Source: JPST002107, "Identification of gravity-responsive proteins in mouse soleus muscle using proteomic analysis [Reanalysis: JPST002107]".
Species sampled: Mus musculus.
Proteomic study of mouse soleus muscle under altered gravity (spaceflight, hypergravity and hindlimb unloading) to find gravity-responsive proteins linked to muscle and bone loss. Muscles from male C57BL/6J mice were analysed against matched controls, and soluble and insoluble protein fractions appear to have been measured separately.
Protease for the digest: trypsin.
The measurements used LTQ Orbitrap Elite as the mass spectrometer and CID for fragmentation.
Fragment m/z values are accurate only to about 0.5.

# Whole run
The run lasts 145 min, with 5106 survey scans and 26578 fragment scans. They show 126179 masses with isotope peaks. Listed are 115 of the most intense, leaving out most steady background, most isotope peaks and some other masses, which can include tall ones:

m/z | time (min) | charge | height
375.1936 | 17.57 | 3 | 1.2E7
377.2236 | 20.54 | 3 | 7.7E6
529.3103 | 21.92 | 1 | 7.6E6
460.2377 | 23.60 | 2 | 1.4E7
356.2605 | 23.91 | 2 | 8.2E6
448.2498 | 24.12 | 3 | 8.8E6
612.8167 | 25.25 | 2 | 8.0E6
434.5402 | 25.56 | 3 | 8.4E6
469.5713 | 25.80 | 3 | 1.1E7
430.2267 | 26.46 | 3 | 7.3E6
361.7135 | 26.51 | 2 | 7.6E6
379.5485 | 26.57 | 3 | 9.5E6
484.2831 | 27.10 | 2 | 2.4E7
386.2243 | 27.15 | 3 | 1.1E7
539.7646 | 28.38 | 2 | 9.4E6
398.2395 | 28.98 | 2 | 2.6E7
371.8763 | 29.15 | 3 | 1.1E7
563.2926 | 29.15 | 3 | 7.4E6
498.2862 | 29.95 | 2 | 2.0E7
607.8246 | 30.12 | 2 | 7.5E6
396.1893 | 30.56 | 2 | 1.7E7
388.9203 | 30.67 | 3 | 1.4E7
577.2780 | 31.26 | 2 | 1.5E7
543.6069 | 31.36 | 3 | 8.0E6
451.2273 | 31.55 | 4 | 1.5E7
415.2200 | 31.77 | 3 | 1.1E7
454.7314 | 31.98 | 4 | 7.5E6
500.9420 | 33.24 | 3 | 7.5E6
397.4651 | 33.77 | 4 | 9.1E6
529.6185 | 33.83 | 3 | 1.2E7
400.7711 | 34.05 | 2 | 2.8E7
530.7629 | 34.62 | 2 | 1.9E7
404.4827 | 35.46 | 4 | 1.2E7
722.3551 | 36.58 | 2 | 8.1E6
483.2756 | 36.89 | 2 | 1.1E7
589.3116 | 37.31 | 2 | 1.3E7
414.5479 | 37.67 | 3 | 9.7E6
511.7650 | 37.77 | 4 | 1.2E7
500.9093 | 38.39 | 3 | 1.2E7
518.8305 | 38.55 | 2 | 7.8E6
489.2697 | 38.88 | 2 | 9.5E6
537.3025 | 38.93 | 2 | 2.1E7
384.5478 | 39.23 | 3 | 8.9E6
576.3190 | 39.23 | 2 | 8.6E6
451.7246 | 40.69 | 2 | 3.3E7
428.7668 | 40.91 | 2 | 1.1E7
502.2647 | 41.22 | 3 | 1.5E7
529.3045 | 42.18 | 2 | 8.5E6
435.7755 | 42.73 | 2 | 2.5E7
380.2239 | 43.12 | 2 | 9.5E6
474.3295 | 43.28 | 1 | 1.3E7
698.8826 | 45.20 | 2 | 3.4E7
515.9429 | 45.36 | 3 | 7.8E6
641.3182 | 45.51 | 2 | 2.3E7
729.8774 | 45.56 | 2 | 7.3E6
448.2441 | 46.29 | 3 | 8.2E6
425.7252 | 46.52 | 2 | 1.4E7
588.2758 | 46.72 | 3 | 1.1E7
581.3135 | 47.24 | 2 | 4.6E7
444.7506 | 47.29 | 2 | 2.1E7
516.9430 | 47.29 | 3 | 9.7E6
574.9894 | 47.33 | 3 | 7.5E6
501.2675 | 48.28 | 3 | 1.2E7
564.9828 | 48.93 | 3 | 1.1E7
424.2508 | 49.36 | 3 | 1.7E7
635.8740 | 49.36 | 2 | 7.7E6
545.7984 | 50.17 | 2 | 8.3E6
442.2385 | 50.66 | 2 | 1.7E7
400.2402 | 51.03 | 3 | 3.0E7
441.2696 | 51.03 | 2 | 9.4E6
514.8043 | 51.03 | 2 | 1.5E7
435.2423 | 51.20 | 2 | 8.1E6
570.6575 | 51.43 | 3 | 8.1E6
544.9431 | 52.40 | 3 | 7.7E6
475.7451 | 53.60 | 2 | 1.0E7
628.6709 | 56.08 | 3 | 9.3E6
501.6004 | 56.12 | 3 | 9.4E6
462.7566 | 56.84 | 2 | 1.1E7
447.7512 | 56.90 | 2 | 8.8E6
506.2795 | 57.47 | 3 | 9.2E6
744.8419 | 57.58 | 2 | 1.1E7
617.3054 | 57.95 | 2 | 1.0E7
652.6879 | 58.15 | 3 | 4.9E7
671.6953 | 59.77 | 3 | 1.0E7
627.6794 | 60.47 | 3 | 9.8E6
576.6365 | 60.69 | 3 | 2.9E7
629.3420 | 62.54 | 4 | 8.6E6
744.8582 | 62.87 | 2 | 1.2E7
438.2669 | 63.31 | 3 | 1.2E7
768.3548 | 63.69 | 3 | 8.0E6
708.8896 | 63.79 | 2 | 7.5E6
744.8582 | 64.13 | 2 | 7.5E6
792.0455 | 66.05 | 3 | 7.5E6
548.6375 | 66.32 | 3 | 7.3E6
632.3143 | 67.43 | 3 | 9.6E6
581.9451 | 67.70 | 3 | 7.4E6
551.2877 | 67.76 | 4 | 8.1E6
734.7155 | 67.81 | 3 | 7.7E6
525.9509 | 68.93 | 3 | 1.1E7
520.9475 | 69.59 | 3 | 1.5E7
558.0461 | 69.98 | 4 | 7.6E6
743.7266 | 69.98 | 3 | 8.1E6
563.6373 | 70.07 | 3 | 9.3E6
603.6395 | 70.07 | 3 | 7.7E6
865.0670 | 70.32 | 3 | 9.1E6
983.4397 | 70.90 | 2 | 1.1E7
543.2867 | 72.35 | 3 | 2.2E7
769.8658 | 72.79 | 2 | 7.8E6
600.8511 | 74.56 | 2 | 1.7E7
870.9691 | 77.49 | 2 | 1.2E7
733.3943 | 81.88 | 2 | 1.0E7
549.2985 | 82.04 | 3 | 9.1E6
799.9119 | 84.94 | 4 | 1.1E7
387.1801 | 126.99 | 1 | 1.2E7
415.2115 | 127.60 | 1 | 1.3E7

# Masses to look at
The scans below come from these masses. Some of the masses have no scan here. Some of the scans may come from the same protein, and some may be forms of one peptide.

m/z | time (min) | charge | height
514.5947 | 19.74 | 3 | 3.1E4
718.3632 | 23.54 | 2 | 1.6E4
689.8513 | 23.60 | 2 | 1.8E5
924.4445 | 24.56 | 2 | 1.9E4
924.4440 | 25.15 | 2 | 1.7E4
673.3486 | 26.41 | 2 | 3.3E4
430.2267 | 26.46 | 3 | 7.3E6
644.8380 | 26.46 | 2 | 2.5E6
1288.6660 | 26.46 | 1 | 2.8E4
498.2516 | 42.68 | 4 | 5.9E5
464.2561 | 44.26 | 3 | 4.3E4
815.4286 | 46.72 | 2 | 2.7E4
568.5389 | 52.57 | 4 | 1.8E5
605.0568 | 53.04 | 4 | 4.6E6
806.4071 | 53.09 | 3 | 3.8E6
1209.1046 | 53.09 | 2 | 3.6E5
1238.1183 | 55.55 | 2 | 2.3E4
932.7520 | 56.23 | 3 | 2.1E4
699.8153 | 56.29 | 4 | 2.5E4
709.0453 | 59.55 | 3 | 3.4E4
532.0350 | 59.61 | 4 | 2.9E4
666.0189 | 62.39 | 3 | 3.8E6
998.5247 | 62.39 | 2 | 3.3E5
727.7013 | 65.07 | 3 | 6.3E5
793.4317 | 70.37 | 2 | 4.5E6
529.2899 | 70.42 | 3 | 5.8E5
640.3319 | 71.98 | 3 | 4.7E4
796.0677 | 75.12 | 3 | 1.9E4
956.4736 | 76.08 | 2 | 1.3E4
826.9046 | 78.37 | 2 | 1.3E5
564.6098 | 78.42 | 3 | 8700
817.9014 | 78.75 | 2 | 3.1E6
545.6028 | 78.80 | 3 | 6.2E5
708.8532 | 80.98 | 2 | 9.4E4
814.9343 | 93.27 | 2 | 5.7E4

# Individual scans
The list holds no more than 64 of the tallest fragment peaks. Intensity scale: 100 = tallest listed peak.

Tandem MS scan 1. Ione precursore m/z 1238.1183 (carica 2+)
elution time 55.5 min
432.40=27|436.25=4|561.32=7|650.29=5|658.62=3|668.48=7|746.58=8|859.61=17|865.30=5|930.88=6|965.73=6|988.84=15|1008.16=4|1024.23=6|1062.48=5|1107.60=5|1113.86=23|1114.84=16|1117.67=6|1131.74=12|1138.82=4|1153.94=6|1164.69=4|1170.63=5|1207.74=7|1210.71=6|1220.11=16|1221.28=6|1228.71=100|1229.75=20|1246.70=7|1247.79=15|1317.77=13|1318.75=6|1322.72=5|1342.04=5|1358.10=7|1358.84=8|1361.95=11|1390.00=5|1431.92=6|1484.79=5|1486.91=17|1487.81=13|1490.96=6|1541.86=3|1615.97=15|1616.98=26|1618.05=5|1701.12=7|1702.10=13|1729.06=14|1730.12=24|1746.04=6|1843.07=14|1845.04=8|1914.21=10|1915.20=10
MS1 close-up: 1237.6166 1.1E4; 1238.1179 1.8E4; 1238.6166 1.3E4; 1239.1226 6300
Peak assignments: 432.40 y4 | 561.32 y5 +E | 746.58 y7 +NA | 859.61 y8 +I | 988.84 y9 +E | 1117.67 y10 +E | 1246.70 y11 +E | 1361.95 y12 +D | 1490.96 y13 +E | 1024.23 y18^2 | 1358.84 b11 | 1616.98 b13 +EE | 1730.12 b14 +I | 1701.12 y15-NH3 | 965.73 y17-H2O^2 | 1702.10 a14 | 1228.71 precursor-H2O^2 | 1618.05 b13 isotope
Assignment: IK(cm)EVTERAEDEEEINAELTAK (confidence 35%); else something else (confidence 65%)
Source protein: Myosin-2 (Myh2, G3UW82) (or a close relative), if the peptide is right

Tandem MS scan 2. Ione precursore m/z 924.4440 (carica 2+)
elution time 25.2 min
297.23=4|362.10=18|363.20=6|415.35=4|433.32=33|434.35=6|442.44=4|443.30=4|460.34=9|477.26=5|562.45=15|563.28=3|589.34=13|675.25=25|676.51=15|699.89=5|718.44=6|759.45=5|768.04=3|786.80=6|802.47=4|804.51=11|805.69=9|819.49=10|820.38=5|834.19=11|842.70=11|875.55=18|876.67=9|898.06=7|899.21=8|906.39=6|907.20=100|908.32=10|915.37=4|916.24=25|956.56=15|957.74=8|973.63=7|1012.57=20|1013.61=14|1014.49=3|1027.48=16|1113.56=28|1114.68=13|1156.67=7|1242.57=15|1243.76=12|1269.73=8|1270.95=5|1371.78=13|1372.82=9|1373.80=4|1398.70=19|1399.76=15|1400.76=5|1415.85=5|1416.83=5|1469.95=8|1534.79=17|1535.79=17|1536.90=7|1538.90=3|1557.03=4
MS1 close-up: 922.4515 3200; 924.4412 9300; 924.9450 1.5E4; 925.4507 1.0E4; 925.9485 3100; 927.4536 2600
Peak assignments: 362.10 y3 +SQK | 433.32 y4 +A | 562.45 y5 +E | 675.25 y6 +L | 804.51 y7 +E | 875.55 y8 +A | 1012.57 y9 +H | 1113.56 y10 +T | 1242.57 y11 +E | 1371.78 y12 +E | 1534.79 y13 +Y | 768.04 y13^2 | 477.26 b3 +QK(cam)Y | 973.63 b7 | 1415.85 b11 | 415.35 y4-H2O | 297.23 b2-NH3 | 460.34 b3-NH3 | 589.34 b4-NH3 | 718.44 b5-NH3 | 819.49 b6-NH3 | 956.56 b7-NH3 | 1027.48 b8-NH3 | 1156.67 b9-NH3 | 1269.73 b10-NH3 | 1398.70 b11-NH3 | 363.20 y3 isotope | 434.35 y4 isotope | 563.28 y5 isotope | 820.38 b6-NH3 isotope | 876.67 y8 isotope | 957.74 b7-NH3 isotope | 1013.61 y9 isotope | 1114.68 y10 isotope | 1243.76 y11 isotope | 1372.82 y12 isotope | 1399.76 b11-NH3 isotope | 1416.83 b11 isotope | 1535.79 y13 isotope
Assignment: QK(cam)YEETHAELEASQK (confidence 50%); else (cam)-QKYEETHAELEASQK (confidence 20%); else something else (confidence 30%)
The doubt is over which residue is modified.
Source protein: Myosin-2 (Myh2, G3UW82) (or a close relative), if the peptide is right

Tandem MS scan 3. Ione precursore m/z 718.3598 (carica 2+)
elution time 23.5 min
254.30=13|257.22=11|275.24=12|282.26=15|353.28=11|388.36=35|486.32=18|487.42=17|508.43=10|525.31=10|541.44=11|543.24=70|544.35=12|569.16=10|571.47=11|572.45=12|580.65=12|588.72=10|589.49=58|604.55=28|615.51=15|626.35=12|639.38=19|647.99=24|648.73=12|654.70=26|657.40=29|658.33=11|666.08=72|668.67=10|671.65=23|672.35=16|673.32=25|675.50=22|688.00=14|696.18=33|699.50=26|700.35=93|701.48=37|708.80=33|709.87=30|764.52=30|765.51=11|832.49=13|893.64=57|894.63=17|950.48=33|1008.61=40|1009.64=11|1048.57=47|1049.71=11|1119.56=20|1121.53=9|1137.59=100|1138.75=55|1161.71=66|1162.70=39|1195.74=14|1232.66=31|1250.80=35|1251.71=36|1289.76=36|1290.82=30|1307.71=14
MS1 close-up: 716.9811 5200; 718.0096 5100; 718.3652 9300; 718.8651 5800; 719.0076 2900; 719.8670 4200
Peak assignments: 275.24 y2 +KK | 388.36 y3 +L | 604.55 y5 +SE | 764.52 y6 +C(cam) | 893.64 y7 +E | 1008.61 y8 +D | 1137.59 y9 +E | 1250.80 y10 +L | 543.24 b4 | 672.35 b5 +E | 832.49 b6 +C(cam) | 1048.57 b8 +SE | 1161.71 b9 +L | 1289.76 b10 +K | 257.22 y2-H2O | 1119.56 y9-H2O | 282.26 b2-NH3 | 525.31 b4-H2O | 544.35 b4 isotope | 765.51 y6 isotope | 894.63 y7 isotope | 1009.64 y8 isotope | 1049.71 b8 isotope | 1138.75 y9 isotope | 1162.70 b9 isotope | 1290.82 b10 isotope
Assignment: (cam)-KLEDEC(cam)SELKK (confidence 35%); else K(cam)LEDEC(cam)SELKK (confidence 30%); else something else (confidence 35%)
The doubt is over which residue is modified.
Source protein: Myosin-2 (Myh2, G3UW82) (or a close relative), if the peptide is right

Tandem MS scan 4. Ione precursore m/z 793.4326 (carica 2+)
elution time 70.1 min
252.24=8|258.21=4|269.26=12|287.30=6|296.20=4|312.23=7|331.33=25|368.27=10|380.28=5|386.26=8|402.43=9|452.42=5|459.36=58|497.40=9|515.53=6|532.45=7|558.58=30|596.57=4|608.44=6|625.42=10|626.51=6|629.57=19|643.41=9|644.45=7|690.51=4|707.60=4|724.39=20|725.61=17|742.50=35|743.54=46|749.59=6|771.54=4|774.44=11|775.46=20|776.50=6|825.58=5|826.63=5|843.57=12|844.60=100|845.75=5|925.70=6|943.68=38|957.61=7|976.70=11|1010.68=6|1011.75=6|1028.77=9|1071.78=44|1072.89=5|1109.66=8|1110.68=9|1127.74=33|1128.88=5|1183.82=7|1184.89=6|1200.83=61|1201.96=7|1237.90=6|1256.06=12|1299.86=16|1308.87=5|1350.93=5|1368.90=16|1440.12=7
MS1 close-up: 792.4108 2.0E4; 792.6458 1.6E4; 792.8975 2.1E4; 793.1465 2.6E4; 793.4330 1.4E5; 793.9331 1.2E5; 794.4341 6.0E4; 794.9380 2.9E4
Peak assignments: 331.33 y3 +LAK | 402.43 y4 +A | 459.36 y5 +G | 558.58 y6 +V | 629.57 y7 +A | 743.54 y8 +N | 844.60 y9 +T | 943.68 y10 +V | 1071.78 y11 +Q | 1200.83 y12 +E | 1299.86 y13 +V | 287.30 b3 +GQT | 386.26 b4 +V | 643.41 b6 +EQ | 742.50 b7 +V | 843.57 b8 +T | 957.61 b9 +N | 1028.77 b10 +A | 1127.74 b11 +V | 1368.90 b14 +GAL | 925.70 y10-H2O | 1183.82 y12-NH3 | 269.26 b3-H2O | 368.27 b4-H2O | 497.40 b5-H2O | 625.42 b6-H2O | 724.39 b7-H2O | 825.58 b8-H2O | 1010.68 b10-H2O | 1109.66 b11-H2O | 1110.68 b11-NH3 | 1350.93 b14-H2O | 845.75 y9 isotope | 1072.89 y11 isotope | 1128.88 b11 isotope | 1184.89 y12-NH3 isotope | 1201.96 y12 isotope
Assignment: GQTVEQVTNAVGALAK (confidence 99%)
Source protein: Myosin-2 (Myh2, G3UW82)

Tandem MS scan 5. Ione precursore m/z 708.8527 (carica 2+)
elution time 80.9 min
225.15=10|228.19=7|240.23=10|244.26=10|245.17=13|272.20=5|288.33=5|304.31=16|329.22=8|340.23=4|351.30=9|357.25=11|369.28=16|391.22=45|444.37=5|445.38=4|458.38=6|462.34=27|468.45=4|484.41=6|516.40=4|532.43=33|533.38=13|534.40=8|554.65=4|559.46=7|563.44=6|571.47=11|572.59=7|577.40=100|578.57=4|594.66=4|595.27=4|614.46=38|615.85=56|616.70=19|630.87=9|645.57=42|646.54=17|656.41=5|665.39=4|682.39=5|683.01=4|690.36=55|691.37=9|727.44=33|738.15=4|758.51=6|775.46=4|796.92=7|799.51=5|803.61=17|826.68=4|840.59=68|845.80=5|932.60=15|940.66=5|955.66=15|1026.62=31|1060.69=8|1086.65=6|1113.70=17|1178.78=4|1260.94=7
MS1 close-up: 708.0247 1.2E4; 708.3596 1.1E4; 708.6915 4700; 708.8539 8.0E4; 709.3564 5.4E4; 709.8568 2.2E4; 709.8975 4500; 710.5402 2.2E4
Peak assignments: 304.31 y2 +ER | 391.22 y3 +S | 462.34 y4 +A | 577.40 y5 +D | 690.36 y6 +L | 803.61 y7 +L | 932.60 y8 +E | 1060.69 y9 +Q | 630.87 y11^2 +AE | 228.19 b2 +(carb)-IA | 357.25 b3 +E | 614.46 b5 +QE | 727.44 b6 +L | 840.59 b7 +L | 955.66 b8 +D | 1026.62 b9 +A | 1113.70 b10 +S | 444.37 y4-H2O | 559.46 y5-H2O | 340.23 b3-NH3 | 468.45 b4-NH3 | 329.22 a3 | 578.57 y5 isotope | 691.37 y6 isotope
Assignment: (carb)-IAEQELLDASER (confidence 90%)
Source protein: Myosin-2 (Myh2, G3UW82) (or a close relative)

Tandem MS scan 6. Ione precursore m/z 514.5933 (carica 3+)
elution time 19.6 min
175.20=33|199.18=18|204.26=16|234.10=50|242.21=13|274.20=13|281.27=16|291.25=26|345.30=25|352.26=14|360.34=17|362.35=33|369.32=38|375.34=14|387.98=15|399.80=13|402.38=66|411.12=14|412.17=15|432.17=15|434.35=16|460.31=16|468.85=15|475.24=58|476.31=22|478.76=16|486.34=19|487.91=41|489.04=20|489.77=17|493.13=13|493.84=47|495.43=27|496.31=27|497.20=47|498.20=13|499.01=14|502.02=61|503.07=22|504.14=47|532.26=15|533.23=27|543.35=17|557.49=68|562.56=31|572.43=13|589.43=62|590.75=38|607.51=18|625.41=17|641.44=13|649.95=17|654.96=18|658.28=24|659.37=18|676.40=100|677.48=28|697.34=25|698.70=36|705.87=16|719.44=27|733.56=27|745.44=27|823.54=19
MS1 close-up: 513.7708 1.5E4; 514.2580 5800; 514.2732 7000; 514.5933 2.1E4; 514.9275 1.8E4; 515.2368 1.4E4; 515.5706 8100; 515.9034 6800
Peak assignments: 234.10 y2 +SK | 362.35 y3 +Q | 475.24 y4 +L | 589.43 y5 +N | 676.40 y6 +S | 823.54 y7 +M(ox) | 412.17 y7^2 | 533.23 b4 | 719.44 b5 +E(cam) | 360.34 b5^2 | 590.75 b9^2 | 654.96 b10^2 +Q | 698.70 b11^2 +S | 476.31 y4 isotope | 677.48 y6 isotope
Assignment: KKEFE(cam)M(ox)SNLQSK (confidence 50%); else (cam)-KKEFEM(ox)SNLQSK (confidence 15%); else something else (confidence 35%)
The doubt is over which residue is modified.
Source protein: Myosin-2 (Myh2, G3UW82) (or a close relative), if the peptide is right

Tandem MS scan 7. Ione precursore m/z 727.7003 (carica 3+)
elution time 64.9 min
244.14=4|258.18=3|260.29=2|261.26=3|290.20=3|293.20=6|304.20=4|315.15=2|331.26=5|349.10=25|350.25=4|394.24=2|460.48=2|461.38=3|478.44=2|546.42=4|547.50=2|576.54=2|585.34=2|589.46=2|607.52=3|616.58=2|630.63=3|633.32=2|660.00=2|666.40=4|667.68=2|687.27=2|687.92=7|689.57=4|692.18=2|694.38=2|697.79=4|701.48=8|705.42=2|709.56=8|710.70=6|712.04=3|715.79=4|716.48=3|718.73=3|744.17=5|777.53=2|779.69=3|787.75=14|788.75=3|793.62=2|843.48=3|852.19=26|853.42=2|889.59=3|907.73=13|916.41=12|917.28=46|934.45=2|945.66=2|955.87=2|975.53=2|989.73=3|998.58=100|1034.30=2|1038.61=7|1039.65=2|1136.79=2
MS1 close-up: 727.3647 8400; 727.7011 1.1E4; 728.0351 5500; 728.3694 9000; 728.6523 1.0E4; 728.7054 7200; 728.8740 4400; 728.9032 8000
Peak assignments: 889.59 y7 | 687.92 y11^2 | 787.75 y13^2 +SL | 852.19 y14^2 +E | 917.28 y15^2 +E | 998.58 y16^2 +Y | 349.10 b3 +NAY | 694.38 b6 +EES | 244.14 y2-H2O | 350.25 b3 isotope
Assignment: NAYEESLDQLETLKREN(deam)K (confidence 60%); else NAYEESLDQLETLKR(cit)ENK (confidence 15%); else NAYEESLDQ(deam)LETLKRENK (confidence 10%); else something else (confidence 15%)
The doubt is over which residue is modified.
Source protein: Myosin-2 (Myh2, G3UW82) (or a close relative)

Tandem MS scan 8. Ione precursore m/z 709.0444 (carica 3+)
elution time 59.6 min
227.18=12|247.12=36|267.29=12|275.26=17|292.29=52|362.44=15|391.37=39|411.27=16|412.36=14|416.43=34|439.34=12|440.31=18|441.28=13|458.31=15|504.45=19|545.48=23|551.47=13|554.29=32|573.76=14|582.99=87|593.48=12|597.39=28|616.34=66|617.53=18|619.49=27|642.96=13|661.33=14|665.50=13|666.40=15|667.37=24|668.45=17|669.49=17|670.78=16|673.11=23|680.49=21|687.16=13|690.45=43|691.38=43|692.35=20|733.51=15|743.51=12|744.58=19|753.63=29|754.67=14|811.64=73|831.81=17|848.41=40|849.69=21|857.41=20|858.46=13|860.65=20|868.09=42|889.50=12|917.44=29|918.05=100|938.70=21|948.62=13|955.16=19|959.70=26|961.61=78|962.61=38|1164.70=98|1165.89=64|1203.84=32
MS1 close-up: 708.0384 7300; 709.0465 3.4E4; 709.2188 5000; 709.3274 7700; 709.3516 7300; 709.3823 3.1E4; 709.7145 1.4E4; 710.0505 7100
Peak assignments: 362.44 y3 +SKK | 753.63 y6 +YID | 938.70 y8 +GQ | 1164.70 y10 +PE | 582.99 y10^2 | 811.64 y15^2 | 868.09 y16^2 +L | 292.29 b2 +YK | 391.37 b3 +V | 504.45 b4 +L | 619.49 b5 +N(deam) | 690.45 b6 +A | 848.41 b8 +SA | 961.61 b9 +I | 687.16 b13^2 | 275.26 y2 or b2-NH3 | 754.67 y6 isotope | 962.61 b9 isotope | 1165.89 y10 isotope
Assignment: YKVLN(deam)ASAIPEGQYIDSKK (confidence 95%)
Source protein: Myosin-2 (Myh2, G3UW82)

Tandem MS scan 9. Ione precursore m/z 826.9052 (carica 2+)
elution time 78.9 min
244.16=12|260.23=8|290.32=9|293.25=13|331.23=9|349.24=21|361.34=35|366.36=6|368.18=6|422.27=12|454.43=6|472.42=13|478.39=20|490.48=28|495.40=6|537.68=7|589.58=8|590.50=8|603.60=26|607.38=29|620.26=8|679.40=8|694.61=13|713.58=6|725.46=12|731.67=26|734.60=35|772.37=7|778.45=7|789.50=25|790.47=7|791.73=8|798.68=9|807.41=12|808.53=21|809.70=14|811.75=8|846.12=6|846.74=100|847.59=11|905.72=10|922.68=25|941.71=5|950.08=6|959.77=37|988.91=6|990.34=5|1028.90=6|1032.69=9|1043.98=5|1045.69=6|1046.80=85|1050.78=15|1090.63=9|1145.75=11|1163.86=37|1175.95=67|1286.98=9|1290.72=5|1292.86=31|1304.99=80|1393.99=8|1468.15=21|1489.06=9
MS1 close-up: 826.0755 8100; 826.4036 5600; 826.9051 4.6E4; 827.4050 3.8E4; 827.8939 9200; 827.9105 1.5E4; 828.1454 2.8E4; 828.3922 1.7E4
Peak assignments: 260.23 y2 +LK | 361.34 y3 +T | 490.48 y4 +E | 603.60 y5 +L | 731.67 y6 +Q | 846.74 y7 +D | 959.77 y8 +L | 1046.80 y9 +S | 1175.95 y10 +E | 1304.99 y11 +E | 1468.15 y12 +Y | 734.60 y12^2 | 349.24 b3 +NAY | 478.39 b4 +E | 607.38 b5 +E | 694.61 b6 +S | 807.41 b7 +L | 922.68 b8 +D | 1050.78 b9 +Q | 1163.86 b10 +L | 1292.86 b11 +E | 1393.99 b12 +T | 472.42 y4-H2O | 713.58 y6-H2O | 941.71 y8-H2O | 1028.90 y9-H2O | 331.23 b3-H2O | 589.58 b5-H2O | 789.50 b7-H2O | 905.72 b8-NH3 | 1032.69 b9-H2O | 1145.75 b10-H2O | 1489.06 b13-H2O | 847.59 y7 isotope
Assignment: NAYEESLDQLETLK (confidence 99%)
Source protein: Myosin-2 (Myh2, G3UW82) (or a close relative)

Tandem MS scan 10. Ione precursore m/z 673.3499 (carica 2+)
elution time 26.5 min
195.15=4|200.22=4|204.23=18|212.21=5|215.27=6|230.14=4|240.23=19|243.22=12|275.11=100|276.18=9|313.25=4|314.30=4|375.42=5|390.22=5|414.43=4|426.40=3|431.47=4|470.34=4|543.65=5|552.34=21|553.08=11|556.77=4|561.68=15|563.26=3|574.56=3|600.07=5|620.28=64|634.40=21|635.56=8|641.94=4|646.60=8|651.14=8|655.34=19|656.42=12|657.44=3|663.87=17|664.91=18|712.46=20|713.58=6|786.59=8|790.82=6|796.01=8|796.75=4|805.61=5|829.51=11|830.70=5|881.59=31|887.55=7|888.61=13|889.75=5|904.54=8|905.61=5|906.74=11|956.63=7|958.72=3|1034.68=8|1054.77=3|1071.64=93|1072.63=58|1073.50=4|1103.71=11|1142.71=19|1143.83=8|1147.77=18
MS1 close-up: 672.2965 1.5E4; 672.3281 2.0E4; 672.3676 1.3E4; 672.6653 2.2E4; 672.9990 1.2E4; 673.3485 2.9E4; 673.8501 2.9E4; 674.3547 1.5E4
Peak assignments: none made
Assignment: unassigned

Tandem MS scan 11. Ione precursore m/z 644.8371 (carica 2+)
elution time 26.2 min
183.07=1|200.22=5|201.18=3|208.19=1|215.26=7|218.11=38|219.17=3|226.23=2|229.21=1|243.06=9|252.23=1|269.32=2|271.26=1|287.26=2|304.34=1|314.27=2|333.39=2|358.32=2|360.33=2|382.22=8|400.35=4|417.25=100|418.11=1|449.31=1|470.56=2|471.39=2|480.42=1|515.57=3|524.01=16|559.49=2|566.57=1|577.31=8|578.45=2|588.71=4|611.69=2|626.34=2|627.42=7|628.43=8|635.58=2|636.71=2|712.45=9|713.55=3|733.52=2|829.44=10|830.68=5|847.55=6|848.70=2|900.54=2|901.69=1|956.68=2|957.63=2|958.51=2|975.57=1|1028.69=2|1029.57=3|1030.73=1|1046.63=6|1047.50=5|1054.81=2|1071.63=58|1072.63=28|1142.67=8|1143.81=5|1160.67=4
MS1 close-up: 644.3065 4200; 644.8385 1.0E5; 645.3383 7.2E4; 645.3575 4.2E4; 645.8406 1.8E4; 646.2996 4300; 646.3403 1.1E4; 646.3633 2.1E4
Peak assignments: 218.11 y2 +AK | 577.31 y5 +PFD | 847.55 y7 +NR | 1046.63 y9 +AQ | 524.01 y9^2 | 243.06 b2 +IE | 314.27 b3 +A | 712.45 b6 +QNR | 1071.63 b9 +PFD | 1142.67 b10 +A | 200.22 y2-H2O | 829.44 y7-H2O | 958.51 y8-NH3 | 1029.57 y9-NH3 | 215.26 a2 | 578.45 y5 isotope | 713.55 b6 isotope | 848.70 y7 isotope | 1030.73 y9-NH3 isotope | 1047.50 y9 isotope | 1072.63 b9 isotope | 1143.81 b10 isotope
Assignment: IEAQNRPFDAK (confidence 99%)
Source protein: Myosin-2 (Myh2, G3UW82)

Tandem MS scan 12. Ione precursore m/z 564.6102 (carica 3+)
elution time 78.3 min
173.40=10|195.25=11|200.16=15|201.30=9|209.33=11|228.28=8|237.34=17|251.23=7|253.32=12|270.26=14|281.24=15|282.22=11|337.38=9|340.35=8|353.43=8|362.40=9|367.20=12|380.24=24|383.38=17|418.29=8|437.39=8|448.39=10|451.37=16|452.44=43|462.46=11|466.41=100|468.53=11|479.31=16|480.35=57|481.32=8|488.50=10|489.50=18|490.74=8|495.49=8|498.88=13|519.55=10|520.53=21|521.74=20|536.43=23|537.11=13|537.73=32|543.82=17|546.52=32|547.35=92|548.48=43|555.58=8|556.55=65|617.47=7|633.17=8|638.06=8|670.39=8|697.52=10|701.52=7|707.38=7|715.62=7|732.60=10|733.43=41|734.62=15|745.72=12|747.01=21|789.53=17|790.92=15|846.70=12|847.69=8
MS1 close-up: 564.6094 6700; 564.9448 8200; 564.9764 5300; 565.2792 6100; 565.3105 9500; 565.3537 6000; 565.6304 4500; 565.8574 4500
Peak assignments: none made
Assignment: none found

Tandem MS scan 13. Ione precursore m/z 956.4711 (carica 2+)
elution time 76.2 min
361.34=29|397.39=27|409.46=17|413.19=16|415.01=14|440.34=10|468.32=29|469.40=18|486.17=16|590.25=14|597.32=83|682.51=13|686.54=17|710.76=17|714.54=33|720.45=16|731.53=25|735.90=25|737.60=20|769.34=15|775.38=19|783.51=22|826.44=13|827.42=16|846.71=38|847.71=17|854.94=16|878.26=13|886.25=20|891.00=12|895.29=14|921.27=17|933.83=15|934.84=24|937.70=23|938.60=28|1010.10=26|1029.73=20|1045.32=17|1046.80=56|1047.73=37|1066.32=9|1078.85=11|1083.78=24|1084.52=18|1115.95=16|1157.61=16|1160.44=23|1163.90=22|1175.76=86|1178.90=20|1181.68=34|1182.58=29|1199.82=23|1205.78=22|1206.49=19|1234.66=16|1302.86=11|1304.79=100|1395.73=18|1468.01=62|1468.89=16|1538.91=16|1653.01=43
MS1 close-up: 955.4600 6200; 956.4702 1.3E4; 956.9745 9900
Relative to scan 9, this peptide measures about 259.13 Da heavier. Recurring here: scan 9's y3, y6, y7, y9, y10, y11 and y12. Moved by the same mass: that scan's b4 to 737.60 (b6 here), b8 to 1181.68 (b10 here).
Peak assignments: 361.34 y3 +TLK | 731.53 y6 +QLE | 846.71 y7 +D | 1046.80 y9 +SL | 1175.76 y10 +E | 1304.79 y11 +E | 1468.01 y12 +Y | 1538.91 y13 +A | 1653.01 y14 +N | 737.60 b6 | 1181.68 b10 | 714.54 y6-NH3 | 1029.73 y9-NH3 | 720.45 b6-NH3 | 847.71 y7 isotope | 1047.73 y9 isotope | 1182.58 b10 isotope | 1468.89 y12 isotope
Assignment: MKNAYEESLDQLETLK (confidence 99%)
Source protein: Myosin-2 (Myh2, G3UW82)

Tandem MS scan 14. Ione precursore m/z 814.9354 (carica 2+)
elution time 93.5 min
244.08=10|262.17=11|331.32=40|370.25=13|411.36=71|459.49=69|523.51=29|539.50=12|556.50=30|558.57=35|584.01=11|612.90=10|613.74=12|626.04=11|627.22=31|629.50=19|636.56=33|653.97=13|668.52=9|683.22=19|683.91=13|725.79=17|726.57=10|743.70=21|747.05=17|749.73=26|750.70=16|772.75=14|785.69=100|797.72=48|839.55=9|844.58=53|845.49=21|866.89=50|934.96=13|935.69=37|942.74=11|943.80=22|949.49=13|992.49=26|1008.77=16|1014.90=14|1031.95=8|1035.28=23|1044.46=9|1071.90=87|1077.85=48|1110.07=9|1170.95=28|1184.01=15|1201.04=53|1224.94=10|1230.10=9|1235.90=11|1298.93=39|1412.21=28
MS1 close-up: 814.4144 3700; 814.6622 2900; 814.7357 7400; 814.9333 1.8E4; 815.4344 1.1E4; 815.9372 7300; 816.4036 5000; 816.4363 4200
Against scan 4, this peptide measures about 43.01 Da heavier. The peaks in common include scan 4's y3, y5, y7, y8, y9, y10, y11 and y12. Moved by the same mass: that scan's b7 to 785.69, b11 to 1170.95, b14 to 1412.21.
Peak assignments: 331.32 y3 +LAK | 459.49 y5 +GA | 629.50 y7 +AV | 743.70 y8 +N | 844.58 y9 +T | 943.80 y10 +V | 1071.90 y11 +Q | 1201.04 y12 +E | 785.69 b7 | 1170.95 b11 | 1298.93 b13 +GA | 1412.21 b14 +L | 411.36 b4-H2O | 668.52 b6-H2O | 558.57 b5 or y6 | 845.49 y9 isotope
Assignment: (carb)-GQTVEQVTNAVGALAK (confidence 70%); else something else (confidence 30%)
Source protein: Myosin-2 (Myh2, G3UW82), if the peptide is right

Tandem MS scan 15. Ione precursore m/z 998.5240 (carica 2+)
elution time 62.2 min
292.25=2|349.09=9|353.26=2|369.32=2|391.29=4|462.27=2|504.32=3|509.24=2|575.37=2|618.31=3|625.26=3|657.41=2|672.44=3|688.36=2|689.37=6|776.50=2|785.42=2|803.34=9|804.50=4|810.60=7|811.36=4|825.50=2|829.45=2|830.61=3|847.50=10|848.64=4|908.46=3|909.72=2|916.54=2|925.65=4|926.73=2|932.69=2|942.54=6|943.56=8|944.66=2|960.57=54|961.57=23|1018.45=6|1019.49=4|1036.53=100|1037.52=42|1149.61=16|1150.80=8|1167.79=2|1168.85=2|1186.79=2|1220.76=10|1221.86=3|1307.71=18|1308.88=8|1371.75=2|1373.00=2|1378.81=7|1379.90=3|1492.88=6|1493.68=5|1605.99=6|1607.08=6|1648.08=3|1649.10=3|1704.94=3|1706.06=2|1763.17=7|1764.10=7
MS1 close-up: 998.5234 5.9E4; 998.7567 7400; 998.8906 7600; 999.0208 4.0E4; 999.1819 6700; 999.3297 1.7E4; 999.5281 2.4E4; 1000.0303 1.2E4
Compared with scan 8, this peptide measures about 129.08 Da lighter. Recurring here: scan 8's b2, b3 and b4. Moved by the same mass, divided by the ion's charge: scan 8's y16^2 to 803.34 (y15^2 here).
Peak assignments: 349.09 y3 +DSK | 462.27 y4 +I | 625.26 y5 +Y | 810.60 y7 +GQ | 1036.53 y9 +PE | 1149.61 y10 +I | 1220.76 y11 +A | 1307.71 y12 +S | 1378.81 y13 +A | 1492.88 y14 +N | 1605.99 y15 +L | 803.34 y15^2 | 1704.94 y16 +V | 292.25 b2 +YK | 391.29 b3 +V | 504.32 b4 +L | 618.31 b5 +N | 689.37 b6 +A | 776.50 b7 +S | 847.50 b8 +A | 960.57 b9 +I | 1186.79 b11 +PE | 1371.75 b13 +GQ | 1648.08 b15 +YI | 1763.17 b16 +D | 1018.45 y9-H2O | 672.44 b6-NH3 | 829.45 b8-H2O | 830.61 b8-NH3 | 942.54 b9-H2O | 943.56 b9-NH3 | 848.64 b8 isotope | 944.66 b9-NH3 isotope | 961.57 b9 isotope | 1037.52 y9 isotope | 1150.80 y10 isotope | 1221.86 y11 isotope | 1308.88 y12 isotope | 1379.90 y13 isotope | 1493.68 y14 isotope | 1607.08 y15 isotope | 1649.10 b15 isotope | 1706.06 y16 isotope | 1764.10 b16 isotope
Assignment: YKVLNASAIPEGQYIDSK (confidence 99%)
Source protein: Myosin-2 (Myh2, G3UW82)

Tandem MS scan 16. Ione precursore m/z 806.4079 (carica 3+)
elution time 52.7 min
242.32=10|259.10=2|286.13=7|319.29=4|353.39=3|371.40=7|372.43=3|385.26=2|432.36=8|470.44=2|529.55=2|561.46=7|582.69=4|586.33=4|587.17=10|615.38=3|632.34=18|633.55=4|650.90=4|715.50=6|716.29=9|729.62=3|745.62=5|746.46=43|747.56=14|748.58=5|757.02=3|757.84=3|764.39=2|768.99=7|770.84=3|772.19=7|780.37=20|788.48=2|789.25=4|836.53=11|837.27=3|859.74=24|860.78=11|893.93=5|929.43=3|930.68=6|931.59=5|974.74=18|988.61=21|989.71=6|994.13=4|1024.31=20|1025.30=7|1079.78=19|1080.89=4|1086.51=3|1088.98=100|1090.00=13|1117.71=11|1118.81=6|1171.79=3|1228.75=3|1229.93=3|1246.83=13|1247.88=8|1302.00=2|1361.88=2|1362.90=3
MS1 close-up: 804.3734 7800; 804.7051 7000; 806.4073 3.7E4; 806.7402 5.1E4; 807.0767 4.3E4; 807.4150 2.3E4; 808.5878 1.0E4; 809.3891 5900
Peak assignments: 319.29 y3 +TAK | 432.36 y4 +L | 561.46 y5 +E | 632.34 y6 +A | 746.46 y7 +N | 988.61 y9 +EI | 1117.71 y10 +E | 1246.83 y11 +E | 1361.88 y12 +D | 974.74 y17^2 | 1024.31 y18^2 +V | 1088.98 y19^2 +E | 242.32 b2 +IK | 371.40 b3 +E | 470.44 b4 +V | 1171.79 b10 | 586.33 b10^2 | 650.90 b11^2 +E | 715.50 b12^2 +E | 780.37 b13^2 +E | 836.53 b14^2 +I | 1228.75 y11-H2O | 1079.78 y19-H2O^2 | 353.39 b3-H2O | 859.74 y8 or y15^2 | 747.56 y7 isotope | 989.71 y9 isotope | 1118.81 y10 isotope | 1247.88 y11 isotope
Assignment: IKEVTERAEDEEEINAELTAK (confidence 99%)
Source protein: Myosin-2 (Myh2, G3UW82) (or a close relative)

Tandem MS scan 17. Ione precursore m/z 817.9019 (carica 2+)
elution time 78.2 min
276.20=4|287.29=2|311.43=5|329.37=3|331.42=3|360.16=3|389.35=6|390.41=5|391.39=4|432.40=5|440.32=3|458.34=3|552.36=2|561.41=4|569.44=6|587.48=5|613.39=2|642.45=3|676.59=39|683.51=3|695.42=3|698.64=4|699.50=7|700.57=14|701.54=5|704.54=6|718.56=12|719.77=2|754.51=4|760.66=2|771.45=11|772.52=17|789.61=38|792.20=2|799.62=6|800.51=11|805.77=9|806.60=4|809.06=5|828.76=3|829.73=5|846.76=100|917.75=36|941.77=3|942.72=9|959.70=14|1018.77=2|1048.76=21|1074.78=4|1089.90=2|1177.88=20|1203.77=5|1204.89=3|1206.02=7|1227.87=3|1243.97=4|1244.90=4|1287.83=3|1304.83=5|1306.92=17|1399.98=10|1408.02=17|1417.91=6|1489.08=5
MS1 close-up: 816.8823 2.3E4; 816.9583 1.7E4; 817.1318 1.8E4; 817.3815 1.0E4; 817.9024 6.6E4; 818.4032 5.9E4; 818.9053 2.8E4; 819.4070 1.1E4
Peak assignments: 331.42 y3 +IAK | 432.40 y4 +T | 676.59 y6 +DE | 846.76 y8 +GL | 917.75 y9 +A | 1048.76 y10 +M | 1177.88 y11 +E | 1306.92 y12 +E | 1408.02 y13 +T | 704.54 y13^2 | 329.37 b3 +NLT | 458.34 b4 +E | 587.48 b5 +E | 718.56 b6 +M | 959.70 b9 +AGL | 1074.78 b10 +D | 1203.77 b11 +E | 1304.83 b12 +T | 1417.91 b13 +I | 311.43 b3-H2O | 569.44 b5-H2O | 700.57 b6-H2O | 771.45 b7-H2O | 772.52 b7-NH3 | 941.77 b9-H2O | 942.72 b9-NH3 | 1287.83 b12-NH3 | 1399.98 b13-H2O | 789.61 y7 or b7 | 1204.89 b11 isotope
Assignment: NLTEEMAGLDETIAK (confidence 99%)
Source protein: Myosin-2 (Myh2, G3UW82) (or a close relative)

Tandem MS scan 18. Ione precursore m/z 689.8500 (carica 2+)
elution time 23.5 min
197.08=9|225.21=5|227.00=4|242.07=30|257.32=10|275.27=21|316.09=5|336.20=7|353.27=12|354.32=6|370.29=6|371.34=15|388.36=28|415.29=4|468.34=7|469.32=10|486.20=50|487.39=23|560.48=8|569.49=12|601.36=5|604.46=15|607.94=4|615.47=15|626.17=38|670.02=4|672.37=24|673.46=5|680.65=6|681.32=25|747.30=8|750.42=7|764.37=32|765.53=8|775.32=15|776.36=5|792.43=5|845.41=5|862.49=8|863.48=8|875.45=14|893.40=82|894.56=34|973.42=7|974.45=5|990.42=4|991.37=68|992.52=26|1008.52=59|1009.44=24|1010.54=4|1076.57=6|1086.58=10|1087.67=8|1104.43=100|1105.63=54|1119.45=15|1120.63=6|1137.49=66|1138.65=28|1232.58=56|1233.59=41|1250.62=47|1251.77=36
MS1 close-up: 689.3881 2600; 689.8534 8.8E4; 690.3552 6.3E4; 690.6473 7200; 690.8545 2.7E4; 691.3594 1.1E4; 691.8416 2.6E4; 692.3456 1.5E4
Peak assignments: 275.27 y2 +KK | 388.36 y3 +L | 604.46 y5 +SE | 764.37 y6 +C(cam) | 893.40 y7 +E | 1008.52 y8 +D | 1137.49 y9 +E | 569.49 y9^2 | 1250.62 y10 +L | 626.17 y10^2 | 242.07 b2 +KL | 486.20 b4 +ED | 775.32 b6 +EC(cam) | 862.49 b7 +S | 991.37 b8 +E | 1104.43 b9 +L | 1232.58 b10 +K | 370.29 y3-H2O | 875.45 y7-H2O | 990.42 y8-H2O | 1119.45 y9-H2O | 225.21 b2-NH3 | 353.27 b3-H2O | 468.34 b4-H2O | 469.32 b4-NH3 | 845.41 b7-NH3 | 973.42 b8-H2O | 1076.57 a9 | 371.34 b3 or y3-NH3 | 747.30 a6 or y6-NH3 | 765.53 y6 isotope | 776.36 b6 isotope | 894.56 y7 isotope | 992.52 b8 isotope | 1009.44 y8 isotope | 1120.63 y9-H2O isotope | 1138.65 y9 isotope | 1233.59 b10 isotope | 1251.77 y10 isotope
Assignment: KLEDEC(cam)SELKK (confidence 99%)
Source protein: Myosin-2 (Myh2, G3UW82) (or a close relative)

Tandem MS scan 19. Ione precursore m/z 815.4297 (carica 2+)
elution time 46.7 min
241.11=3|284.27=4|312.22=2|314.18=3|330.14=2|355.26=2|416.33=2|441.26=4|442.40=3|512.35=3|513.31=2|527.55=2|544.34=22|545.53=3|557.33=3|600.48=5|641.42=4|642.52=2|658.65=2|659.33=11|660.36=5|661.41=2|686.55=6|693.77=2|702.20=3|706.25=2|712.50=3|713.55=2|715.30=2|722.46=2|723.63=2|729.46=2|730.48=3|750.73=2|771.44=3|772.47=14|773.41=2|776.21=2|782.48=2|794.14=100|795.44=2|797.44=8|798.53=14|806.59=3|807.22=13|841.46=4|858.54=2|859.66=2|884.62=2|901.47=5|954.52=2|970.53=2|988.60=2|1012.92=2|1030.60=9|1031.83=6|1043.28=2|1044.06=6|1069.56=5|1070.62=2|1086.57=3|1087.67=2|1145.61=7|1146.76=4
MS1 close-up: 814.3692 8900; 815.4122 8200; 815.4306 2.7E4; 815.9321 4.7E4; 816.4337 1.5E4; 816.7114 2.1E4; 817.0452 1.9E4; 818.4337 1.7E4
Peak assignments: 416.33 y3 +LKR | 544.34 y4 +Q | 659.33 y5 +D | 772.47 y6 +I | 901.47 y7 +E | 1030.60 y8 +E | 1145.61 y9 +D | 314.18 b3 +IAE | 729.46 b6 +K(carb)DE | 1086.57 b9 +EID | 641.42 y5-H2O | 841.46 b7-NH3 | 1069.56 b9-NH3 | 806.59 precursor-H2O^2 | 545.53 y4 isotope | 642.52 y5-H2O isotope | 660.36 y5 isotope | 773.41 y6 isotope | 1070.62 b9-NH3 isotope | 1087.67 b9 isotope | 1146.76 y9 isotope
Assignment: IAEK(carb)DEEIDQLKR (confidence 80%); else (carb)-IAEKDEEIDQLKR (confidence 10%)
The doubt is over which residue is modified.
Source protein: Myosin-2 (Myh2, G3UW82) (or a close relative)

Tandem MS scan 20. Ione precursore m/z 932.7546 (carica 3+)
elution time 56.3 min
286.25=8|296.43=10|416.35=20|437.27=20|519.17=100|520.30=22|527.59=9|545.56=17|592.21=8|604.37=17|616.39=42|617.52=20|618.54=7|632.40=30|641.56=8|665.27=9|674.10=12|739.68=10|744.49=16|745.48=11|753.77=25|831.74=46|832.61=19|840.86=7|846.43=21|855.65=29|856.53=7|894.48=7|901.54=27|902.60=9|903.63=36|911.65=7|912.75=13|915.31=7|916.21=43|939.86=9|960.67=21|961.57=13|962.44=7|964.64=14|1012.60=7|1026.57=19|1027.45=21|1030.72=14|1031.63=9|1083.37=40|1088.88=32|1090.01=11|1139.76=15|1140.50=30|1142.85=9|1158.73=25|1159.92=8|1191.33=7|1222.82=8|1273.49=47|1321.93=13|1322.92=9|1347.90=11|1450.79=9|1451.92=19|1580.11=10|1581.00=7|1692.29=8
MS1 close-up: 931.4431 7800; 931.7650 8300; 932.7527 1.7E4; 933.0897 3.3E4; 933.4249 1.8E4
Peak assignments: 416.35 y3 +LQR | 545.56 y4 +E | 616.39 y5 +A | 744.49 y6 +K | 831.74 y7 +S | 960.67 y8 +E | 1088.88 y9 +Q | 674.10 y11^2 +EE | 1026.57 y16^2 | 1083.37 y17^2 +L | 1139.76 y18^2 +L | 519.17 b4 | 632.40 b5 +L | 901.54 b7 +LR | 1030.72 b8 +E | 1158.73 b9 +Q | 1450.79 b11 +YE | 1191.33 b19^2 | 286.25 y2-NH3 | 1012.60 b8-H2O | 604.37 a5 | 527.59 b12^3 or y4-H2O | 520.30 b4 isotope | 617.52 y5 isotope | 832.61 y7 isotope | 902.60 b7 isotope | 961.57 y8 isotope | 1031.63 b8 isotope | 1090.01 y9 isotope | 1159.92 b9 isotope
Assignment: HDC(triox)DLLREQYEEEQESKAELQR (confidence 85%); else something else (confidence 15%)
Source protein: Myosin-2 (Myh2, G3UW82)

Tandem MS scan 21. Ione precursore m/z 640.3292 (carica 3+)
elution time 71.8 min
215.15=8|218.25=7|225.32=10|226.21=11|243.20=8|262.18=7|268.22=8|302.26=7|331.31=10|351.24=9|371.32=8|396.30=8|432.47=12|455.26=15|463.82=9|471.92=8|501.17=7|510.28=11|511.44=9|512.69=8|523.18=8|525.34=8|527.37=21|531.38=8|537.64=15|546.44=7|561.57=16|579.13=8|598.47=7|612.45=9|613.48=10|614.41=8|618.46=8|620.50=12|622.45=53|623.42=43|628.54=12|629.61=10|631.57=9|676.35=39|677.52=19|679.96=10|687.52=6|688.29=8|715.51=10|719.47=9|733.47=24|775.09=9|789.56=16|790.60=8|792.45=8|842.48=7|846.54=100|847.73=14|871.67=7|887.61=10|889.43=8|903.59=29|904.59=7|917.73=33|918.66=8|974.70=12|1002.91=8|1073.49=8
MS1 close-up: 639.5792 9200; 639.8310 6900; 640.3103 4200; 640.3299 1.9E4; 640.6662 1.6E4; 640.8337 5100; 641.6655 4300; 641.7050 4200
Peak assignments: 218.25 y2 +AK | 331.31 y3 +I | 432.47 y4 +T | 561.57 y5 +E | 676.35 y6 +D | 789.56 y7 +L | 846.54 y8 +G | 917.73 y9 +A | 613.48 b5 | 871.67 b7 +EE | 1073.49 b9 +MA | 537.64 b9^2 | 622.45 b11^2 +GL | 679.96 b12^2 +D | 268.22 b2-NH3 | 842.48 b15-H2O^2 | 371.32 a3 | 677.52 y6 isotope | 790.60 y7 isotope | 847.73 y8 isotope | 918.66 y9 isotope
Assignment: (cam)-VKNLTEEMAGLDETIAK (confidence 35%); else VK(cam)NLTEEMAGLDETIAK (confidence 25%); else VKNLTE(cam)EMAGLDETIAK (confidence 5%); else VKNLTEE(cam)MAGLDETIAK (confidence 5%); else something else (confidence 30%)
The doubt is over which residue is modified.
Source protein: Myosin-2 (Myh2, G3UW82) (or a close relative), if the peptide is right

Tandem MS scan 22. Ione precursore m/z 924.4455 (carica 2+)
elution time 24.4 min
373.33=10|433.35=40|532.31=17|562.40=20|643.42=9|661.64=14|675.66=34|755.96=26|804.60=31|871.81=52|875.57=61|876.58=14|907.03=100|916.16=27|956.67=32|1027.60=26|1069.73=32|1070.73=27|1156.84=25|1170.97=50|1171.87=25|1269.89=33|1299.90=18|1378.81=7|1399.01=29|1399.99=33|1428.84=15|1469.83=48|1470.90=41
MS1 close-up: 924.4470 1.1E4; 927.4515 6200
Peak assignments: 433.35 y4 | 562.40 y5 +E | 675.66 y6 +L | 804.60 y7 +E | 875.57 y8 +A | 1069.73 y9 +H(cam) | 1170.97 y10 +T | 1299.90 y11 +E | 1428.84 y12 +E | 532.31 b4-NH3 | 661.64 b5-NH3 | 1027.60 b8-NH3 | 1156.84 b9-NH3 | 1469.83 b12-NH3 | 876.58 y8 isotope | 1070.73 y9 isotope | 1171.87 y10 isotope | 1470.90 b12-NH3 isotope
Assignment: QKYEETH(cam)AELEASQK (confidence 75%); else something else (confidence 25%)
Source protein: Myosin-2 (Myh2, G3UW82) (or a close relative), if the peptide is right

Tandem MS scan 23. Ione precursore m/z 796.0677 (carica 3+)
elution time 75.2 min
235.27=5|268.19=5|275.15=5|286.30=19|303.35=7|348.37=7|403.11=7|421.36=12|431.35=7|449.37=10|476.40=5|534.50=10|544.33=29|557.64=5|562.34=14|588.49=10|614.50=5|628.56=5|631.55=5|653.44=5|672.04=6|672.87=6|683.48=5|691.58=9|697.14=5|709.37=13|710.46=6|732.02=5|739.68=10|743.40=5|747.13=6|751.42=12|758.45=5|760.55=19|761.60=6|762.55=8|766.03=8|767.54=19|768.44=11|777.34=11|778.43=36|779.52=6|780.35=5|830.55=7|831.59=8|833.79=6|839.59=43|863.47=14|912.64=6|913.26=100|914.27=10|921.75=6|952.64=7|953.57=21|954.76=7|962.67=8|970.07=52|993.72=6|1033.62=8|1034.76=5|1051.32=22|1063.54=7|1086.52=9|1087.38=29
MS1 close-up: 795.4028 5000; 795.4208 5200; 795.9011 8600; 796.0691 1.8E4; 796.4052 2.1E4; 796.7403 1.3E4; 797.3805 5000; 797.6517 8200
Peak assignments: 588.49 y6 | 762.55 y8 +SS | 962.67 y10 +EA | 1033.62 y11 +A | 732.02 y15^2 | 767.54 y16^2 +A | 839.59 y18^2 +SG | 913.26 y19^2 +F | 1051.32 y21^2 +YL | 1086.52 y22^2 +A | 286.30 b3 +TLA | 449.37 b4 +Y | 562.34 b5 +L | 709.37 b6 +F | 777.34 b15^2 | 431.35 b4-H2O | 544.33 b5-H2O | 691.58 b6-H2O | 778.43 b7-H2O | 421.36 a4 | 534.50 a5 | 710.46 b6 isotope | 779.52 b7-H2O isotope | 1034.76 y11 isotope
Assignment: TLAYLFSGAQTAEAEASSGGAAK(cam)K (confidence 60%); else TLAYLFSGAQTAEAEASSGGAAKK(cam) (confidence 5%); else something else (confidence 35%)
The doubt is over which residue is modified.
Source protein: Myosin-2 (Myh2, G3UW82), if the peptide is right

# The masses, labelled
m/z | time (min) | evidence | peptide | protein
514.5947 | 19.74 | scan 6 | KKEFE(cam)M(ox)SNLQSK (uncertain) | Myh2 (or a close relative), if the peptide is right
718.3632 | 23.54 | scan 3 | (cam)-KLEDEC(cam)SELKK (only a guess) | Myh2 (or a close relative), if the peptide is right
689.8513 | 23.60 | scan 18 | KLEDEC(cam)SELKK | Myh2 (or a close relative)
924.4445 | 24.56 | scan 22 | QKYEETH(cam)AELEASQK (uncertain) | Myh2 (or a close relative), if the peptide is right
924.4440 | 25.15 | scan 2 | QK(cam)YEETHAELEASQK (uncertain) | Myh2 (or a close relative), if the peptide is right
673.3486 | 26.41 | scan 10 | unknown | -
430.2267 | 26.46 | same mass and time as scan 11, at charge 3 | IEAQNRPFDAK | Myh2
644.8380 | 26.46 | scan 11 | IEAQNRPFDAK | Myh2
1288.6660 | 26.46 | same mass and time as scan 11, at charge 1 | IEAQNRPFDAK | Myh2
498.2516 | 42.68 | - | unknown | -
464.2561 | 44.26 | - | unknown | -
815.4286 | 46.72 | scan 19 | IAEK(carb)DEEIDQLKR (site uncertain) | Myh2 (or a close relative)
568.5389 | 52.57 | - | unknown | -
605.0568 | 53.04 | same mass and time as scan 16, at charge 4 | IKEVTERAEDEEEINAELTAK | Myh2 (or a close relative)
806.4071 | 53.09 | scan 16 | IKEVTERAEDEEEINAELTAK | Myh2 (or a close relative)
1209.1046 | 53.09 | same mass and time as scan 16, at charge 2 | IKEVTERAEDEEEINAELTAK | Myh2 (or a close relative)
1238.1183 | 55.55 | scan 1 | IK(cm)EVTERAEDEEEINAELTAK (only a guess) | Myh2 (or a close relative), if the peptide is right
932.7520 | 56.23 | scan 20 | HDC(triox)DLLREQYEEEQESKAELQR | Myh2
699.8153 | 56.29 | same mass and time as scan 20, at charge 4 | HDC(triox)DLLREQYEEEQESKAELQR | Myh2
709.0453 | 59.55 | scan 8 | YKVLN(deam)ASAIPEGQYIDSKK | Myh2
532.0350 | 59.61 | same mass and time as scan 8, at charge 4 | YKVLN(deam)ASAIPEGQYIDSKK | Myh2
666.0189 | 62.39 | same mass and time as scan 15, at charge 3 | YKVLNASAIPEGQYIDSK | Myh2
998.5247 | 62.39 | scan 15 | YKVLNASAIPEGQYIDSK | Myh2
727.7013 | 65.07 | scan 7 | NAYEESLDQLETLKREN(deam)K (site uncertain) | Myh2 (or a close relative)
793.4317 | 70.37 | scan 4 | GQTVEQVTNAVGALAK | Myh2
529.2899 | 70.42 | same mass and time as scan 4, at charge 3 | GQTVEQVTNAVGALAK | Myh2
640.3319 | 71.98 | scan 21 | (cam)-VKNLTEEMAGLDETIAK (only a guess) | Myh2 (or a close relative), if the peptide is right
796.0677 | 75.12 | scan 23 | TLAYLFSGAQTAEAEASSGGAAK(cam)K (uncertain) | Myh2, if the peptide is right
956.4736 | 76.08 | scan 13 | MKNAYEESLDQLETLK | Myh2
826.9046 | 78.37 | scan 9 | NAYEESLDQLETLK | Myh2 (or a close relative)
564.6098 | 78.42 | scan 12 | unknown | -
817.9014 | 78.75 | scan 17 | NLTEEMAGLDETIAK | Myh2 (or a close relative)
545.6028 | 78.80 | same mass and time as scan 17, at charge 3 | NLTEEMAGLDETIAK | Myh2 (or a close relative)
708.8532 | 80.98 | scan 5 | (carb)-IAEQELLDASER | Myh2 (or a close relative)
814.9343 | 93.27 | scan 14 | (carb)-GQTVEQVTNAVGALAK (uncertain) | Myh2, if the peptide is right

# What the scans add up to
- Scans 4, 5, 7, 8, 9, 11, 13, 15, 16, 17, 18, 19 and 20: 13 peptides of Myosin-2 (Myh2, G3UW82). These scans cover residues 25-35, 417-432, 729-747, 926-946, 949-959, 984-998, 1345-1366, 1491-1510, 1583-1595 and 1708-1719 of its 1942 residues. 7 of the peptides could also come from a close relative. Scans 1, 2, 3, 6, 14, 21, 22 and 23 may belong here too.